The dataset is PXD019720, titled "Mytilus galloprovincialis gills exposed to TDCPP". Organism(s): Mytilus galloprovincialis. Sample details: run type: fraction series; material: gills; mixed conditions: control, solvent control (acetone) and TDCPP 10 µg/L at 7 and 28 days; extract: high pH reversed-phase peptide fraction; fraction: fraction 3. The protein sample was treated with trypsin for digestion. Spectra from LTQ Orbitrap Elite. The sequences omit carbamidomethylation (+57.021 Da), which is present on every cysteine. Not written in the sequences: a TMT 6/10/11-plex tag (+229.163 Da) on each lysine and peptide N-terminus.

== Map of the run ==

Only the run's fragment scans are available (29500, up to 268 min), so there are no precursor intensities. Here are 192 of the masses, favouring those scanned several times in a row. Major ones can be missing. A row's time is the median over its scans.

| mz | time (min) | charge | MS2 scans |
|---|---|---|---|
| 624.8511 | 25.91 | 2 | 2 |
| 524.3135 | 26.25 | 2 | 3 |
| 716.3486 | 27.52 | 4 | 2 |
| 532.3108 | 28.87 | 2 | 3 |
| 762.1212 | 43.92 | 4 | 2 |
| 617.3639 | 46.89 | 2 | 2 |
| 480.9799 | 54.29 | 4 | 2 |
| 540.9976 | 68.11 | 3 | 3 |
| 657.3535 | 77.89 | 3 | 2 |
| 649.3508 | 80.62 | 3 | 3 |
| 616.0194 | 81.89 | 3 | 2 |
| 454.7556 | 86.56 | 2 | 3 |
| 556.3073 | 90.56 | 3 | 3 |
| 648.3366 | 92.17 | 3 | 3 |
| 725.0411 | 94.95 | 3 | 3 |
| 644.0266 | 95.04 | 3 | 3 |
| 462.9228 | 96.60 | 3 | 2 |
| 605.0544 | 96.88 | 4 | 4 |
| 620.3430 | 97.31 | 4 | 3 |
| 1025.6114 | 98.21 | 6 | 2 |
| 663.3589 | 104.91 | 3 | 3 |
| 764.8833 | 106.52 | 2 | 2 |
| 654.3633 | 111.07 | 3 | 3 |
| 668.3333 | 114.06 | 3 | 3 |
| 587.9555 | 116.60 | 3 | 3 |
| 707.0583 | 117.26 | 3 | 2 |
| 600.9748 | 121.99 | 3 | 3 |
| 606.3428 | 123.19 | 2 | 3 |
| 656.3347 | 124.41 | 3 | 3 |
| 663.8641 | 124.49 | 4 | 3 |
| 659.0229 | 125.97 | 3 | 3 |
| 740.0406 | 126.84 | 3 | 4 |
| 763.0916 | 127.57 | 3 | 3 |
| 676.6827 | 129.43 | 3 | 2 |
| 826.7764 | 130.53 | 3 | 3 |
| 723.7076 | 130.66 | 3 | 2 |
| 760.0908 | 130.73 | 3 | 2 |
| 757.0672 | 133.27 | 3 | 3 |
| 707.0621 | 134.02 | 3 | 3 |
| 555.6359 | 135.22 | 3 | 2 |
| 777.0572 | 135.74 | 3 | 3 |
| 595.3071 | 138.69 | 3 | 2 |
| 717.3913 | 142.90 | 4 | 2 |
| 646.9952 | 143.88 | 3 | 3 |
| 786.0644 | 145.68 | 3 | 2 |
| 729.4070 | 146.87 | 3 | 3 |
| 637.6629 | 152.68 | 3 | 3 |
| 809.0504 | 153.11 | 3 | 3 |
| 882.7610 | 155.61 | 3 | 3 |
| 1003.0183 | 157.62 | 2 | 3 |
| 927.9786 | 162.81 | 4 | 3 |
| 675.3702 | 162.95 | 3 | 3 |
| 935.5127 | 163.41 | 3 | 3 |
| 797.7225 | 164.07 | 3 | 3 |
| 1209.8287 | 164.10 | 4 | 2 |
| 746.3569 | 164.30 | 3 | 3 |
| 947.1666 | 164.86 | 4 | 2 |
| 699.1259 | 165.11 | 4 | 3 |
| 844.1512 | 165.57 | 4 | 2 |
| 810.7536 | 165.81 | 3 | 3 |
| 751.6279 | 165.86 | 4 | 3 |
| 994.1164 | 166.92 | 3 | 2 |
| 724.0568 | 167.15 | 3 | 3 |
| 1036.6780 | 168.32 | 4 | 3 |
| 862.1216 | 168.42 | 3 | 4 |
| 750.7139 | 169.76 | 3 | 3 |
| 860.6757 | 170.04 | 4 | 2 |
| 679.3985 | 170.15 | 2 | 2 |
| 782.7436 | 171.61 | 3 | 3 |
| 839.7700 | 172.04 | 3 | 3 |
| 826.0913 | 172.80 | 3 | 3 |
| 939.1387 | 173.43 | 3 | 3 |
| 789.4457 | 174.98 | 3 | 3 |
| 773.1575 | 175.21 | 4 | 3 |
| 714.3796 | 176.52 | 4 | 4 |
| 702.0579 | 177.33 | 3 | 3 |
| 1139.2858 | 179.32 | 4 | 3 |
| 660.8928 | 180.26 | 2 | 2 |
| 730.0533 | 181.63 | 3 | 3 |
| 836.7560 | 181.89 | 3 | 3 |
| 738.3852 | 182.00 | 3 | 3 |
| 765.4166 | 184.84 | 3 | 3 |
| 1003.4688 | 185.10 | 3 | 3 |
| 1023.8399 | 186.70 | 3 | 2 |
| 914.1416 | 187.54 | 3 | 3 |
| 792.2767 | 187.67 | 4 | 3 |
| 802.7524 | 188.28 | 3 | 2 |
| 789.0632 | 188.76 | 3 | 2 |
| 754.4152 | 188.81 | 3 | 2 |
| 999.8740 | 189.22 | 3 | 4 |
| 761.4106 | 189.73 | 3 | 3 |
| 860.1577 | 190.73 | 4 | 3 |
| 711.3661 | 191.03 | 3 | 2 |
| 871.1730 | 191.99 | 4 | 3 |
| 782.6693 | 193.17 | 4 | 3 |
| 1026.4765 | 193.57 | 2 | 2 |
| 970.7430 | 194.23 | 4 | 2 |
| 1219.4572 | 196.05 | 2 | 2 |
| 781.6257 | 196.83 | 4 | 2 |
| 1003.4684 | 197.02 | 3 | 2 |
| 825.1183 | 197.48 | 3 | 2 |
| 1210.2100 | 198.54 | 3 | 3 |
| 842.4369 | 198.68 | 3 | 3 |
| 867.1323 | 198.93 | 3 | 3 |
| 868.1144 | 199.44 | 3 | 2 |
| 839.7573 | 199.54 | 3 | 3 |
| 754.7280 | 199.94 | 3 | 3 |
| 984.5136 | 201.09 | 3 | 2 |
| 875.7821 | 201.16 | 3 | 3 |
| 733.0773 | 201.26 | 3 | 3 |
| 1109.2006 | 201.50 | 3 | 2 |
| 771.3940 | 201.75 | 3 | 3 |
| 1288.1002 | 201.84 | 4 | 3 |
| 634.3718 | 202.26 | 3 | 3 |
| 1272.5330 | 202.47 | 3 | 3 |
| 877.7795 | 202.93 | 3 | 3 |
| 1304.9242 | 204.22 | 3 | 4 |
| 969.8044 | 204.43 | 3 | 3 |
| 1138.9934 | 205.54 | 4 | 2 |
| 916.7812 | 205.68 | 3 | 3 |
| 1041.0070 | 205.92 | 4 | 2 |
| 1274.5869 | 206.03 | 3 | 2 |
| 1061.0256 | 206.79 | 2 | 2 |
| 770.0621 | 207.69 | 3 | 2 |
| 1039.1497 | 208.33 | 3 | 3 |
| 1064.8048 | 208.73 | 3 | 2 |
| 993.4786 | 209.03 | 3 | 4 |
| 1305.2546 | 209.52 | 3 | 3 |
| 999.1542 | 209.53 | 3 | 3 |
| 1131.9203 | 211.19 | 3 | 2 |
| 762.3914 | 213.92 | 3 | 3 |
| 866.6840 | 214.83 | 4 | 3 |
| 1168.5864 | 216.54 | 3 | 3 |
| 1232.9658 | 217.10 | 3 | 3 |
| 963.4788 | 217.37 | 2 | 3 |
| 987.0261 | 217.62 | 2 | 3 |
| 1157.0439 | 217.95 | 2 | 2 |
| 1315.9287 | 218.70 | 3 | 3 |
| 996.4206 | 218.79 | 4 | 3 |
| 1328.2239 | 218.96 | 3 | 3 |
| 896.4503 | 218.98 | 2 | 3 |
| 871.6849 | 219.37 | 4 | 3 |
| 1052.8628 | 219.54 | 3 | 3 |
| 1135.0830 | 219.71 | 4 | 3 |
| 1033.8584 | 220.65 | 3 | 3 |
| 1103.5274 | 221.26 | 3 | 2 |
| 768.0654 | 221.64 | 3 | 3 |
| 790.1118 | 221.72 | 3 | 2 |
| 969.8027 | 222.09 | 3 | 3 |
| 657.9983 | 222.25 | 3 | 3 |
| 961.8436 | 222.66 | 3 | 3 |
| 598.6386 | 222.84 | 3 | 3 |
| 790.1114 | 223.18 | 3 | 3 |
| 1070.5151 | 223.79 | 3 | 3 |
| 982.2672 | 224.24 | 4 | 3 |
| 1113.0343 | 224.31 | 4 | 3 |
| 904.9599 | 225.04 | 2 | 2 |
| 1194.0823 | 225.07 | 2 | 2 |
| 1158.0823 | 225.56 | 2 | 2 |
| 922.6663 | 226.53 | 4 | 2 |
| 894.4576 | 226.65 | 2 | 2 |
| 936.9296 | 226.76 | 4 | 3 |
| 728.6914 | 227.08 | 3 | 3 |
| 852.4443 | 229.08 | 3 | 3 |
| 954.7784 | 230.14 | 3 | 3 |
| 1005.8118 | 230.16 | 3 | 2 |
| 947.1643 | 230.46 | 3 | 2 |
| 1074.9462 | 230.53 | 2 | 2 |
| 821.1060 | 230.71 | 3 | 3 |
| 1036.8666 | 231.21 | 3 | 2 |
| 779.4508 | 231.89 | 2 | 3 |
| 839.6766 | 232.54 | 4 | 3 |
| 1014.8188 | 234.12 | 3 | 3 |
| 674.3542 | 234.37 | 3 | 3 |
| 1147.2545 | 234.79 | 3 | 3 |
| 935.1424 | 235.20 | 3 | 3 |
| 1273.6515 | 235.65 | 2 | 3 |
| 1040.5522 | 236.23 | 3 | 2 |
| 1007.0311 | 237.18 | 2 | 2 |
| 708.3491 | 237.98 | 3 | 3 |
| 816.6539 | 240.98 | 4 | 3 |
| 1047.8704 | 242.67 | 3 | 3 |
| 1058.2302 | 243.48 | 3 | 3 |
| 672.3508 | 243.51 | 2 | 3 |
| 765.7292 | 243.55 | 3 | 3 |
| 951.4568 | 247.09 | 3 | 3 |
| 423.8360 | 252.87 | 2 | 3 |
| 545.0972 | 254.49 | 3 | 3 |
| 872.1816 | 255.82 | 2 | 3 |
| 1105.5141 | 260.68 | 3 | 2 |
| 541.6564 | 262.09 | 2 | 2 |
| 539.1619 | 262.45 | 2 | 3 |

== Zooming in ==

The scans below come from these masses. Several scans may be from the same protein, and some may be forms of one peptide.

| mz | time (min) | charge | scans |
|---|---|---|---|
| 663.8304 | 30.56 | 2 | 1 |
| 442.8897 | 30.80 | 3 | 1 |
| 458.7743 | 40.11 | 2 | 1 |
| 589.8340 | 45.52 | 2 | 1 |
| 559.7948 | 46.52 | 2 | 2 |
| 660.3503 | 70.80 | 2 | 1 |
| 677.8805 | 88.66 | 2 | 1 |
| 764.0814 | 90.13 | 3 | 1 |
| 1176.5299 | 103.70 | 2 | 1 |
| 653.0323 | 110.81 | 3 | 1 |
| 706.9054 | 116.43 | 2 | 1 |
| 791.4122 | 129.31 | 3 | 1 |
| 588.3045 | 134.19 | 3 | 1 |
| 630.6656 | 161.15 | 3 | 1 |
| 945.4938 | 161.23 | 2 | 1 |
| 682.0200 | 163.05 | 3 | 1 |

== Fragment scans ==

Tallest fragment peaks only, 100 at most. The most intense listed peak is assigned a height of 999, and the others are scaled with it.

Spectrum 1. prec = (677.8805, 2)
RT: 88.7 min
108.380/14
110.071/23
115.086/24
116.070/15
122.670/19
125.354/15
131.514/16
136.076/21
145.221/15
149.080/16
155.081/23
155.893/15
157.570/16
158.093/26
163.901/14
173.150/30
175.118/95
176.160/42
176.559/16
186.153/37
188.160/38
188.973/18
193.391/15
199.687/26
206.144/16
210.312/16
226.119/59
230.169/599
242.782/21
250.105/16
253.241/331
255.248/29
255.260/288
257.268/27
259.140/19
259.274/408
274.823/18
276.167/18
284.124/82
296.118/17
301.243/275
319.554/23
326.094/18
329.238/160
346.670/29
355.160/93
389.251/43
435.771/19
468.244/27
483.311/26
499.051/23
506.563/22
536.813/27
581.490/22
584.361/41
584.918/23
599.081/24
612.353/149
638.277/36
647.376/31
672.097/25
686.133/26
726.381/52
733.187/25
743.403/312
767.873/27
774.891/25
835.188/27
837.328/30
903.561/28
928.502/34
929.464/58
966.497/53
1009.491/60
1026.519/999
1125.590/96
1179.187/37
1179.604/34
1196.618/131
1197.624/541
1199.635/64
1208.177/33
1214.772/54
Peptide call: VPGEPQELTR, 0.99
Peaks accounted for: 1026.519 [y9], 230.169 [tag ion], 743.403 [y6], 301.243 [a1], 329.238 [b1], 612.353 [b4], 175.118 [y1], 355.160 [internal EPQ], 284.124 [internal PGE], 1009.491 [y9-NH3], 929.464 [y8], 726.381 [y6-NH3], 389.251 [y3], 584.361 [a4], 638.277 [internal PGEPQE], 468.244 [internal PQEL], 483.311 [b3], 158.093 [y1-NH3], 259.140 [y2-NH3], 276.167 [y2]

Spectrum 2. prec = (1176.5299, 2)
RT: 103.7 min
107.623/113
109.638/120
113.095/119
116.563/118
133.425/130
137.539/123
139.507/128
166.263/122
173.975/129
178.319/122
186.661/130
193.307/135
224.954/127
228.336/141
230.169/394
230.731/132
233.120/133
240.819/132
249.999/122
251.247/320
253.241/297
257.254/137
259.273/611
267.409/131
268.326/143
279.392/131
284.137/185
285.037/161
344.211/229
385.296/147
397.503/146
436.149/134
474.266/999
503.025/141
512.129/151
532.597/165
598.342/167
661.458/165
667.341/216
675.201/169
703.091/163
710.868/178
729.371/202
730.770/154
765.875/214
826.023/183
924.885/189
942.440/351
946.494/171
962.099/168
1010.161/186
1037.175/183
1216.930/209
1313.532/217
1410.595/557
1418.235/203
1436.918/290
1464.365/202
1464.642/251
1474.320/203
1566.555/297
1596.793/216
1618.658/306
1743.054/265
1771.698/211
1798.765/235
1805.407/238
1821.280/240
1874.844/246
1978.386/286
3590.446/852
Peptide call: NPDNSGQPWCYTNDPTTR, 0.60
Peaks accounted for: 474.266 [y4], 1410.595 [y11], 230.169 [tag ion], 942.440 [b7], 344.211 [b1], 1313.532 [y10]

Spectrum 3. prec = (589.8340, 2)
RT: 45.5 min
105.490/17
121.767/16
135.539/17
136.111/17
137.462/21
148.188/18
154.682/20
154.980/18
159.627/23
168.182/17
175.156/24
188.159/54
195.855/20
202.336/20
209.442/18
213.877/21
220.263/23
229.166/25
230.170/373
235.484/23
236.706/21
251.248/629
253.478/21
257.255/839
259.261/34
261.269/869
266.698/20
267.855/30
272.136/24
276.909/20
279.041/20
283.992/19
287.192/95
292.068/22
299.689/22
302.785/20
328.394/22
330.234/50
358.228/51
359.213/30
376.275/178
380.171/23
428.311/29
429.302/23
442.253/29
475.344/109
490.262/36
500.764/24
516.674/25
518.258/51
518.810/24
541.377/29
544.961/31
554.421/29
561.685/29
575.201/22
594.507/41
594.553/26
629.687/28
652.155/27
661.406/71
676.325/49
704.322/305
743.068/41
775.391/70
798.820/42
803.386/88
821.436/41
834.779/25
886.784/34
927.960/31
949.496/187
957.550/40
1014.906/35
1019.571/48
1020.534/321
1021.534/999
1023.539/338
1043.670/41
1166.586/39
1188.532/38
Peptide call: GACGEVK, 0.90
Peaks accounted for: 230.170 [tag ion], 704.322 [b5], 376.275 [y1], 475.344 [y2], 287.192 [b1], 803.386 [b6], 661.406 [y4], 775.391 [a6], 358.228 [b2], 518.258 [b3], 330.234 [a2], 676.325 [a5], 821.436 [y5], 490.262 [a3]

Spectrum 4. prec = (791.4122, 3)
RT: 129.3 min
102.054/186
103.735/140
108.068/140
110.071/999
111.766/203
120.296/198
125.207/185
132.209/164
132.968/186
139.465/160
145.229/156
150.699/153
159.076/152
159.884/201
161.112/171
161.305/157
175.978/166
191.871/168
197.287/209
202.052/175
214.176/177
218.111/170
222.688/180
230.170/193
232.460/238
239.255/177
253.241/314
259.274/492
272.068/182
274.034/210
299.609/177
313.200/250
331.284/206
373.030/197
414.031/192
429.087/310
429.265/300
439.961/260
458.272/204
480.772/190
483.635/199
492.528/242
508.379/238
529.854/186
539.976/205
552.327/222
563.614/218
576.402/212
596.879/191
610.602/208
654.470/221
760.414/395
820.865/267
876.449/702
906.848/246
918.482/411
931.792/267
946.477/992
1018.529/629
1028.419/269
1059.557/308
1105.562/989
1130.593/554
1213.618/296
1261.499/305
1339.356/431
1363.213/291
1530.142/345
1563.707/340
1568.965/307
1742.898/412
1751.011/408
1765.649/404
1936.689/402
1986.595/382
Peptide call: GAAPYAGEIAHSAAPYAADIAR, 0.90
Peaks accounted for: 110.071 [imm H], 946.477 [b8], 1105.562 [y11], 876.449 [y8], 1018.529 [y10], 1130.593 [b10], 918.482 [a8], 760.414 [b6], 1059.557 [b9], 429.265 [b3], 230.170 [tag ion], 102.054 [imm E]

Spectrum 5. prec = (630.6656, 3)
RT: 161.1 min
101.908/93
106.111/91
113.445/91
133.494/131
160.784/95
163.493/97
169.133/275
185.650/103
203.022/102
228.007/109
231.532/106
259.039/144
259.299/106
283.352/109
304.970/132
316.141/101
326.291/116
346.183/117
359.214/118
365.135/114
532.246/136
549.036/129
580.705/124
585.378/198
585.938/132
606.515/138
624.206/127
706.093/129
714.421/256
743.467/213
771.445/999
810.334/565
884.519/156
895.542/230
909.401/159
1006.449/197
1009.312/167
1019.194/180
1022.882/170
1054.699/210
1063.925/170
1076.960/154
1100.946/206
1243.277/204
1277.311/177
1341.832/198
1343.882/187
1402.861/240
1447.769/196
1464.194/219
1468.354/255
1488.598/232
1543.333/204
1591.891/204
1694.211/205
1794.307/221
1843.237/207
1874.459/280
Peptide call: ELLEGIPVYDADGNR, 0.99
Peaks accounted for: 771.445 [b5], 810.334 [y7], 714.421 [b4], 585.378 [b3], 1006.449 [y9], 909.401 [y8], 884.519 [b6], 532.246 [y5], 359.214 [b1], 346.183 [y3]

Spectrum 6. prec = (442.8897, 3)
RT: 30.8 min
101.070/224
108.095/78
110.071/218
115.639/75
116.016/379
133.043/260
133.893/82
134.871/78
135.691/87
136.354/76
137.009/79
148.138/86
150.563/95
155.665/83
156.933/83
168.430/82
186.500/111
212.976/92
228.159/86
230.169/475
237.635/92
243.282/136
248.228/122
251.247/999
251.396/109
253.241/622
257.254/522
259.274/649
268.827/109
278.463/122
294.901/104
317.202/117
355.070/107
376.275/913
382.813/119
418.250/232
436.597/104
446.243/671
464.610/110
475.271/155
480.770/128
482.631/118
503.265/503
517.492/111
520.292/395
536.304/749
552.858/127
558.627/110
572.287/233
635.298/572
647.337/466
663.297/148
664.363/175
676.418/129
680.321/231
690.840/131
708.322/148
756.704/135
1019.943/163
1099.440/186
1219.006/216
Peptide call: SEGCQCK, 0.99
Peaks accounted for: 376.275 [y1], 536.304 [y2], 446.243 [b2], 635.298 [a4], 503.265 [b3], 230.169 [tag ion], 647.337 [y3-NH3], 133.043 [imm C(cam)], 418.250 [a2], 101.070 [imm Q], 664.363 [y3], 475.271 [a3], 663.297 [b4], 317.202 [b1]

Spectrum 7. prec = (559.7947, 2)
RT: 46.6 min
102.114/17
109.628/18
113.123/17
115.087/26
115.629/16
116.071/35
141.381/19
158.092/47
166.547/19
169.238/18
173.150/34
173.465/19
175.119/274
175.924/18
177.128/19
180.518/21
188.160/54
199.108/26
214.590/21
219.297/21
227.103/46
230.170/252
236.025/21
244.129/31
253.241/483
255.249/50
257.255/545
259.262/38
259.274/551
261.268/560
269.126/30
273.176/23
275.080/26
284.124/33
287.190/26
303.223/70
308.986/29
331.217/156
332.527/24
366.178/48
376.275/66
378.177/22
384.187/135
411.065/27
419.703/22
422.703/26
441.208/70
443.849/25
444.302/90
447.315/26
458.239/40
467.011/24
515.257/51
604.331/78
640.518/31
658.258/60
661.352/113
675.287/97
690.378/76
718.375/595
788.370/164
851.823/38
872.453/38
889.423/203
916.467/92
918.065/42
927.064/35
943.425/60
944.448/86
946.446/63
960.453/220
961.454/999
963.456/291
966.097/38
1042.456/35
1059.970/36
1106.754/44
Peptide call: TLCGGPER, 0.99
Peaks accounted for: 718.375 [b5], 175.119 [y1], 230.170 [tag ion], 788.370 [y7], 331.217 [b1], 384.187 [y3-NH3], 661.352 [b4], 675.287 [y6], 444.302 [b2], 604.331 [b3], 690.378 [a5], 303.223 [a1], 441.208 [y4-NH3], 658.258 [y6-NH3], 515.257 [y5], 158.092 [y1-NH3], 458.239 [y4], 284.124 [internal GPE], 275.080 [internal CGG]

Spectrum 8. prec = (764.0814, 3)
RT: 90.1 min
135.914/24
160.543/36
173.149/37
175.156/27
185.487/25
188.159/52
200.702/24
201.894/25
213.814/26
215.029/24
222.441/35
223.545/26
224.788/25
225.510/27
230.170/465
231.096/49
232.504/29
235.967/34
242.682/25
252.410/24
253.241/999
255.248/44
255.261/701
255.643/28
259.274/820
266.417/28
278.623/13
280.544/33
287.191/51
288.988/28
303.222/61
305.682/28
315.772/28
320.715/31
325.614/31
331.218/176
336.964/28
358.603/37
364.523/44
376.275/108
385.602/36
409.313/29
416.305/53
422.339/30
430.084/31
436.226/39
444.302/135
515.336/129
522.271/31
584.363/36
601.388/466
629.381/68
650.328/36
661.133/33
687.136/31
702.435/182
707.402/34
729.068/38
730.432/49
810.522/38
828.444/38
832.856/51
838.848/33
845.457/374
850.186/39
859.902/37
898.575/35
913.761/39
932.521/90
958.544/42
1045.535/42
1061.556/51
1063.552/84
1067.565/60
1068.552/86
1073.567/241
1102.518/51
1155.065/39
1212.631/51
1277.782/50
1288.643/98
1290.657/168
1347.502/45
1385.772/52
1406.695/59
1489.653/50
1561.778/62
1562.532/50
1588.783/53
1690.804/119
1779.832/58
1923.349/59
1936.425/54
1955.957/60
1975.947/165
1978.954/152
Peptide call: TIANTDLDRETETPQK, 0.99
Peaks accounted for: 601.388 [y3], 230.170 [tag ion], 845.457 [b6], 1073.567 [b8], 702.435 [y4], 331.218 [b1], 444.302 [b2], 515.336 [b3], 376.275 [y1], 932.521 [y6], 629.381 [b4], 303.222 [a1], 416.305 [a2], 1212.631 [b9-NH3], 730.432 [b5], 958.544 [b7], 584.363 [y3-NH3]

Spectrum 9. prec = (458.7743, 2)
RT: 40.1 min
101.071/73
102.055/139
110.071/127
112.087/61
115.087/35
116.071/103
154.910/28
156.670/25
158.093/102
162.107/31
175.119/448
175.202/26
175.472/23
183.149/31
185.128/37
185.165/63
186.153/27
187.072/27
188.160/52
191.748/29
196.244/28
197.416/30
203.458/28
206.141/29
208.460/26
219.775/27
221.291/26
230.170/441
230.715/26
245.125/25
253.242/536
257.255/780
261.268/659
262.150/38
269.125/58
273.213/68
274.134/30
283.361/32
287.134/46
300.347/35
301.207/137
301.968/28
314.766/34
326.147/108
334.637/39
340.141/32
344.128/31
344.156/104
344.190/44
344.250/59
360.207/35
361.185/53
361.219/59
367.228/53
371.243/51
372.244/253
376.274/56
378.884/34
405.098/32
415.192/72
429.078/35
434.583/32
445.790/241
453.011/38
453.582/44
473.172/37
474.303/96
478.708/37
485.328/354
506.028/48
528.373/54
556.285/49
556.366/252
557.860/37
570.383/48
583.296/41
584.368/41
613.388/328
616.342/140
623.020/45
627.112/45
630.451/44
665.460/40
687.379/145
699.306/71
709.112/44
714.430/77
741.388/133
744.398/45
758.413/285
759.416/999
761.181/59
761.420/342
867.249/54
Peptide call: AALAGER, 0.98
Peaks accounted for: 175.119 [y1], 230.170 [tag ion], 485.328 [b3], 613.388 [b5], 372.244 [b2], 556.366 [b4], 616.342 [y6], 102.055 [imm E], 301.207 [b1], 344.156 [y3-NH3], 158.093 [y1-NH3], 415.192 [y4-NH3], 273.213 [a1], 112.087 [imm R-NH3], 344.250 [a2], 528.373 [a4], 361.185 [y3], 287.134 [y2-NH3]

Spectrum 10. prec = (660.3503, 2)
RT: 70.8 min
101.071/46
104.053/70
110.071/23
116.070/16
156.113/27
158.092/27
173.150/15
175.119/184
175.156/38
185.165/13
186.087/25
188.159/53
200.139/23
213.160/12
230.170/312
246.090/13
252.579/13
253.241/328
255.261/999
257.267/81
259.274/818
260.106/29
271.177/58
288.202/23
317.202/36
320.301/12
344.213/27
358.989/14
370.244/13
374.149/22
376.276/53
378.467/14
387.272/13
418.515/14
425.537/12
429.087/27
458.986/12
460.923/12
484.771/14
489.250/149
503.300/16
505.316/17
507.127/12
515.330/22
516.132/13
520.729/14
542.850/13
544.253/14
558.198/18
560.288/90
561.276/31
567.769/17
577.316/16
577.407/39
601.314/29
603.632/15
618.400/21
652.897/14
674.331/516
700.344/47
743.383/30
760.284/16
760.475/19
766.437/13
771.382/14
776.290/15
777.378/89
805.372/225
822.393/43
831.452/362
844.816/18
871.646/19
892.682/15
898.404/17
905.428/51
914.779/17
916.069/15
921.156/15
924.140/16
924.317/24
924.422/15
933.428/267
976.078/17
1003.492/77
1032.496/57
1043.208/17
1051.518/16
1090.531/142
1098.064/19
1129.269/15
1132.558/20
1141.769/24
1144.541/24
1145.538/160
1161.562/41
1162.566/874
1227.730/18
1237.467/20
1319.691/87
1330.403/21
Peptide call: SGDANMQVIR, 0.99
Peaks accounted for: 674.331 [b5], 831.452 [y7], 230.170 [tag ion], 933.428 [b7], 805.372 [b6], 175.119 [y1], 489.250 [b3], 560.288 [b4], 777.378 [a6], 1319.691 [parent], 1003.492 [y9], 104.053 [imm M], 271.177 [y2-NH3], 1032.496 [b8], 905.428 [a7], 101.071 [imm Q], 317.202 [b1], 743.383 [y6-NH3], 158.092 [y1-NH3], 288.202 [y2], 515.330 [y4], 374.149 [internal NMQ], 370.244 [y3-NH3], 387.272 [y3]

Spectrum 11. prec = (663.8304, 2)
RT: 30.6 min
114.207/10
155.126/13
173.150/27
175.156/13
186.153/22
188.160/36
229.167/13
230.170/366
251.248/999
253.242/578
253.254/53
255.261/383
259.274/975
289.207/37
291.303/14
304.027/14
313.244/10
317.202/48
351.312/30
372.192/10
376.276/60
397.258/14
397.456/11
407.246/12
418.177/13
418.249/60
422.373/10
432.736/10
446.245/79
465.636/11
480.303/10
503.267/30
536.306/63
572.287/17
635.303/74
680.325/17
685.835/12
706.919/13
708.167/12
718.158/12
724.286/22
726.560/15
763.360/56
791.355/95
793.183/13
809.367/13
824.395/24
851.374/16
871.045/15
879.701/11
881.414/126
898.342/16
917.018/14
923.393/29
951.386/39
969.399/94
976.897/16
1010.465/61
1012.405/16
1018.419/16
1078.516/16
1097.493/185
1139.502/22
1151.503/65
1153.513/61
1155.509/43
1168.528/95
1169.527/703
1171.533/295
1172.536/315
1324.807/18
Same neutral mass as scan 6, in a different charge state and at about the same time. The peaks in common include that scan's b1, b2, b3, y1 and y2.
Peptide call: SEGCQCK, 0.90
Peaks accounted for: 230.170 [tag ion], 881.414 [y5], 791.355 [b5], 446.245 [b2], 536.306 [y2], 1010.465 [y6], 376.276 [y1], 418.249 [a2], 763.360 [a5], 317.202 [b1], 951.386 [b6], 289.207 [a1], 503.267 [b3], 923.393 [a6], 824.395 [y4]

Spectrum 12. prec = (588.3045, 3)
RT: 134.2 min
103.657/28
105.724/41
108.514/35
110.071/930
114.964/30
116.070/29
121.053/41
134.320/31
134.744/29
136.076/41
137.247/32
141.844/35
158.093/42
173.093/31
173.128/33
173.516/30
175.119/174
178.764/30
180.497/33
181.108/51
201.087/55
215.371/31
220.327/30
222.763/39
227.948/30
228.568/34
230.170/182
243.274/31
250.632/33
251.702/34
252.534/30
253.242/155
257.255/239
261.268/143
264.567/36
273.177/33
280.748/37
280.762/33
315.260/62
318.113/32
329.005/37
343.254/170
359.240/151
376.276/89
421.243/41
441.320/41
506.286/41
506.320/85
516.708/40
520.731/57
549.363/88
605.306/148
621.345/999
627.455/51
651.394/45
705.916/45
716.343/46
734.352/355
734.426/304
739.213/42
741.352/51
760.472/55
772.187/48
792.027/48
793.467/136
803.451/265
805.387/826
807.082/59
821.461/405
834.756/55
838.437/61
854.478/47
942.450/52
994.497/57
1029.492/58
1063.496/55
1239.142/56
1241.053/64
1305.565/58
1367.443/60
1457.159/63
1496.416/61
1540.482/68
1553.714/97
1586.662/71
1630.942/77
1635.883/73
Peptide call: LYDLSHAEMDAIR, 0.99
Peaks accounted for: 621.345 [b3], 110.071 [imm H], 805.387 [y7], 821.461 [b5], 734.352 [y6], 734.426 [b4], 803.451 [b5-H2O], 230.170 [tag ion], 175.119 [y1], 343.254 [b1], 359.240 [y3], 605.306 [y5], 793.467 [a5], 506.320 [b2], 315.260 [a1], 1029.492 [y9], 201.087 [internal AE], 942.450 [y8], 716.343 [y6-H2O], 158.093 [y1-NH3], 136.076 [imm Y], 318.113 [internal MDA], 173.093 [internal AE-CO]

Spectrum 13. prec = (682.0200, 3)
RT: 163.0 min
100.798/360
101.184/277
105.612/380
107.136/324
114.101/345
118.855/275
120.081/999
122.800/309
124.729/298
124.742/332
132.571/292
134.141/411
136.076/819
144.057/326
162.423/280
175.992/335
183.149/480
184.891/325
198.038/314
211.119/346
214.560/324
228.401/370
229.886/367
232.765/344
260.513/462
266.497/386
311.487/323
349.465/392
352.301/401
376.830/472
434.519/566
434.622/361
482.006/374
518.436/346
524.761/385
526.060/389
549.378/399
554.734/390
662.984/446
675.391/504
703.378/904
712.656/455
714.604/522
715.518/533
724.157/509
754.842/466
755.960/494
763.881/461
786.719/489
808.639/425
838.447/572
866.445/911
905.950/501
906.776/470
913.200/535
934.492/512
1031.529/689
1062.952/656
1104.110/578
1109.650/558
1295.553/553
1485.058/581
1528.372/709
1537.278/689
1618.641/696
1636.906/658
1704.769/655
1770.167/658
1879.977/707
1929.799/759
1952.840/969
Peptide call: LSSGEYFPIDTEITSR, 0.90
Peaks accounted for: 120.081 [imm F], 866.445 [b6], 703.378 [b5], 136.076 [imm Y], 1031.529 [y9], 838.447 [a6], 934.492 [y8], 675.391 [a5]

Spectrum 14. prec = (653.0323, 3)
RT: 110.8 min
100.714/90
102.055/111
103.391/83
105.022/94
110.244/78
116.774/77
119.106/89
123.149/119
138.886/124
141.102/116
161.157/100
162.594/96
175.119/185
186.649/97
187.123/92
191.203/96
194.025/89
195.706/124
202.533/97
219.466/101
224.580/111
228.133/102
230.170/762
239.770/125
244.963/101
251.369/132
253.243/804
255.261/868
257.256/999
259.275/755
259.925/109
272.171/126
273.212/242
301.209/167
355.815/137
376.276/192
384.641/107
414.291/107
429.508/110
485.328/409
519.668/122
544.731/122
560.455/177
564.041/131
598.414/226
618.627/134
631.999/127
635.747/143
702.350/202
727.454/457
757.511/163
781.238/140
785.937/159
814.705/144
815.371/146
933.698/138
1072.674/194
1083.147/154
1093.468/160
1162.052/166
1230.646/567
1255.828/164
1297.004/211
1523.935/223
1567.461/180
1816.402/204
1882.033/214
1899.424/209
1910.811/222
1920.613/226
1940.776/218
Peptide call: AIALEPEMEDKPR, 0.99
Peaks accounted for: 230.170 [tag ion], 1230.646 [y8], 727.454 [b5], 485.328 [b3], 273.212 [a1], 598.414 [b4], 175.119 [y1], 301.209 [b1], 272.171 [y2], 102.055 [imm E], 414.291 [b2]

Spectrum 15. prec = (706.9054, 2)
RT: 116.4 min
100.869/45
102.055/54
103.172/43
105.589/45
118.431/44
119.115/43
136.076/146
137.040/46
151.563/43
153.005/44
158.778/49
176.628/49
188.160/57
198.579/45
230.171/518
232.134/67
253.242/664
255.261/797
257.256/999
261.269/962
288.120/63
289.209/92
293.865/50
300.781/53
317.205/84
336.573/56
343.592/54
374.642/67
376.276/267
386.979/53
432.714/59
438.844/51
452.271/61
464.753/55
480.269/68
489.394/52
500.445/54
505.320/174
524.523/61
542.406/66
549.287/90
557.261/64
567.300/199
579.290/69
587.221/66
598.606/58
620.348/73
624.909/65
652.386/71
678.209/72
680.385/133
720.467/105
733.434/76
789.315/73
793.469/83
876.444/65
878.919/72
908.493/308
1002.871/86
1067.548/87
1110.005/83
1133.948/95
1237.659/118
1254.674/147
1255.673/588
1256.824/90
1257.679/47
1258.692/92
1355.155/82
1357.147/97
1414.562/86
Peptide call: SYSILDEK, 0.99
Peaks accounted for: 230.171 [tag ion], 908.493 [b6], 376.276 [y1], 567.300 [b3], 505.320 [y2], 136.076 [imm Y], 680.385 [b4], 289.209 [a1], 549.287 [b3-H2O], 317.205 [b1], 793.469 [b5], 733.434 [y4], 620.348 [y3], 652.386 [a4], 480.269 [b2], 452.271 [a2], 102.055 [imm E]

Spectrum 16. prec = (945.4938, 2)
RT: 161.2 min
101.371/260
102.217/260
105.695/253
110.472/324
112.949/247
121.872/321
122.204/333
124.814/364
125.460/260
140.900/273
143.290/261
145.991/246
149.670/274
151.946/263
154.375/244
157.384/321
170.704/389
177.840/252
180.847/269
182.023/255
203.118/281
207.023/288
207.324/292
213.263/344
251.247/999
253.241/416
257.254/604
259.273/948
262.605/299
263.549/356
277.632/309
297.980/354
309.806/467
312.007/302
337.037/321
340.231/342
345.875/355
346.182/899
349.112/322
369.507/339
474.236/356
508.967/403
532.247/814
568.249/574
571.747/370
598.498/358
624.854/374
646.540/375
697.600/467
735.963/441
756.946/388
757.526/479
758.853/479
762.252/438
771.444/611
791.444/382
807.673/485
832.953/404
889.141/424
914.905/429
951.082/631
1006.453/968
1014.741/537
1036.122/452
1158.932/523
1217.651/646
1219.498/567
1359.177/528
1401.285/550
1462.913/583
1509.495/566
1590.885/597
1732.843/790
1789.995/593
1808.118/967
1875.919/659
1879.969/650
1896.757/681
Same neutral mass as scan 5, at another charge and at about the same time. The peaks in common include that scan's b5, y3, y5 and y9.
Peptide call: ELLEGIPVYDADGNR, 0.90
Peaks accounted for: 1006.453 [y9], 346.182 [y3], 532.247 [y5], 771.444 [b5]

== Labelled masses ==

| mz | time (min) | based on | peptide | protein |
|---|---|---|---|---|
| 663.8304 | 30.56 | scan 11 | SEGCQCK | Uncharacterized protein (A0A8B6CJ24) |
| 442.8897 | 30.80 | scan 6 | SEGCQCK | Uncharacterized protein (A0A8B6CJ24) |
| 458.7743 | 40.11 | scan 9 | AALAGER | dynamin GTPase (A0A8B6FL00) |
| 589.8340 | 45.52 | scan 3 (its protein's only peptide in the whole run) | GACGEVK | Serine/threonine-protein kinase Chk2 (A0A8B6BTP5) (rests on one peptide) |
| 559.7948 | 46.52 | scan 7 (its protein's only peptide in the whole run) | TLCGGPER | Integrin beta 1 (A0A8B6EMG5) (rests on one peptide) |
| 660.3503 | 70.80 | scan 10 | SGDANMQVIR | Uncharacterized protein (A0A8B6CJ24) |
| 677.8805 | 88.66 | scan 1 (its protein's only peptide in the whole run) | VPGEPQELTR | Phospholipase A2 (A0A8B6BLZ3) (rests on one peptide) |
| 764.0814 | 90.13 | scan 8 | TIANTDLDRETETPQK | Uncharacterized protein (A0A8B6G9Y3) |
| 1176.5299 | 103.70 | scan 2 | NPDNSGQPWCYTNDPTTR (uncertain) | Uncharacterized protein (A0A8B6CJ24), if the peptide is right |
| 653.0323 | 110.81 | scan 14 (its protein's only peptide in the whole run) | AIALEPEMEDKPR | RNA polymerase-associated protein CTR9 (A0A8B6HP61) (rests on one peptide) |
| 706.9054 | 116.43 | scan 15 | SYSILDEK | Dimethylargininase (A0A8B6D255) |
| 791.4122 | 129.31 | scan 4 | GAAPYAGEIAHSAAPYAADIAR | dynamin GTPase (A0A8B6FL00) |
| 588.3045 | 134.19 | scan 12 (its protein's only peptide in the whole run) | LYDLSHAEMDAIR | NADH dehydrogenase [ubiquinone] 1 beta subcomplex subunit 4 (A0A8B6D1E5) (rests on one peptide) |
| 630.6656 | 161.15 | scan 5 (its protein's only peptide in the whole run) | ELLEGIPVYDADGNR | Sideroflexin 1 (A0A3L5TR51) (rests on one peptide) |
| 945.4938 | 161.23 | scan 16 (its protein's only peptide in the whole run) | ELLEGIPVYDADGNR | Sideroflexin 1 (A0A3L5TR51) (rests on one peptide) |
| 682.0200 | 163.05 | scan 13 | LSSGEYFPIDTEITSR | Uncharacterized protein (A0A8B6CJ24) |

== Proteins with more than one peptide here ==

- Scans 4 and 9: 2 peptides of dynamin GTPase (MGAL_10B034037, A0A8B6FL00). These scans cover residues 251-257 and 828-849 of its 927 residues.
- Scans 6, 10, 11 and 13: 3 peptides of Uncharacterized protein (MGAL_10B067132, A0A8B6CJ24). These scans cover residues 430-436, 456-471 and 484-493 of its 736 residues. Scan 2 may belong here too.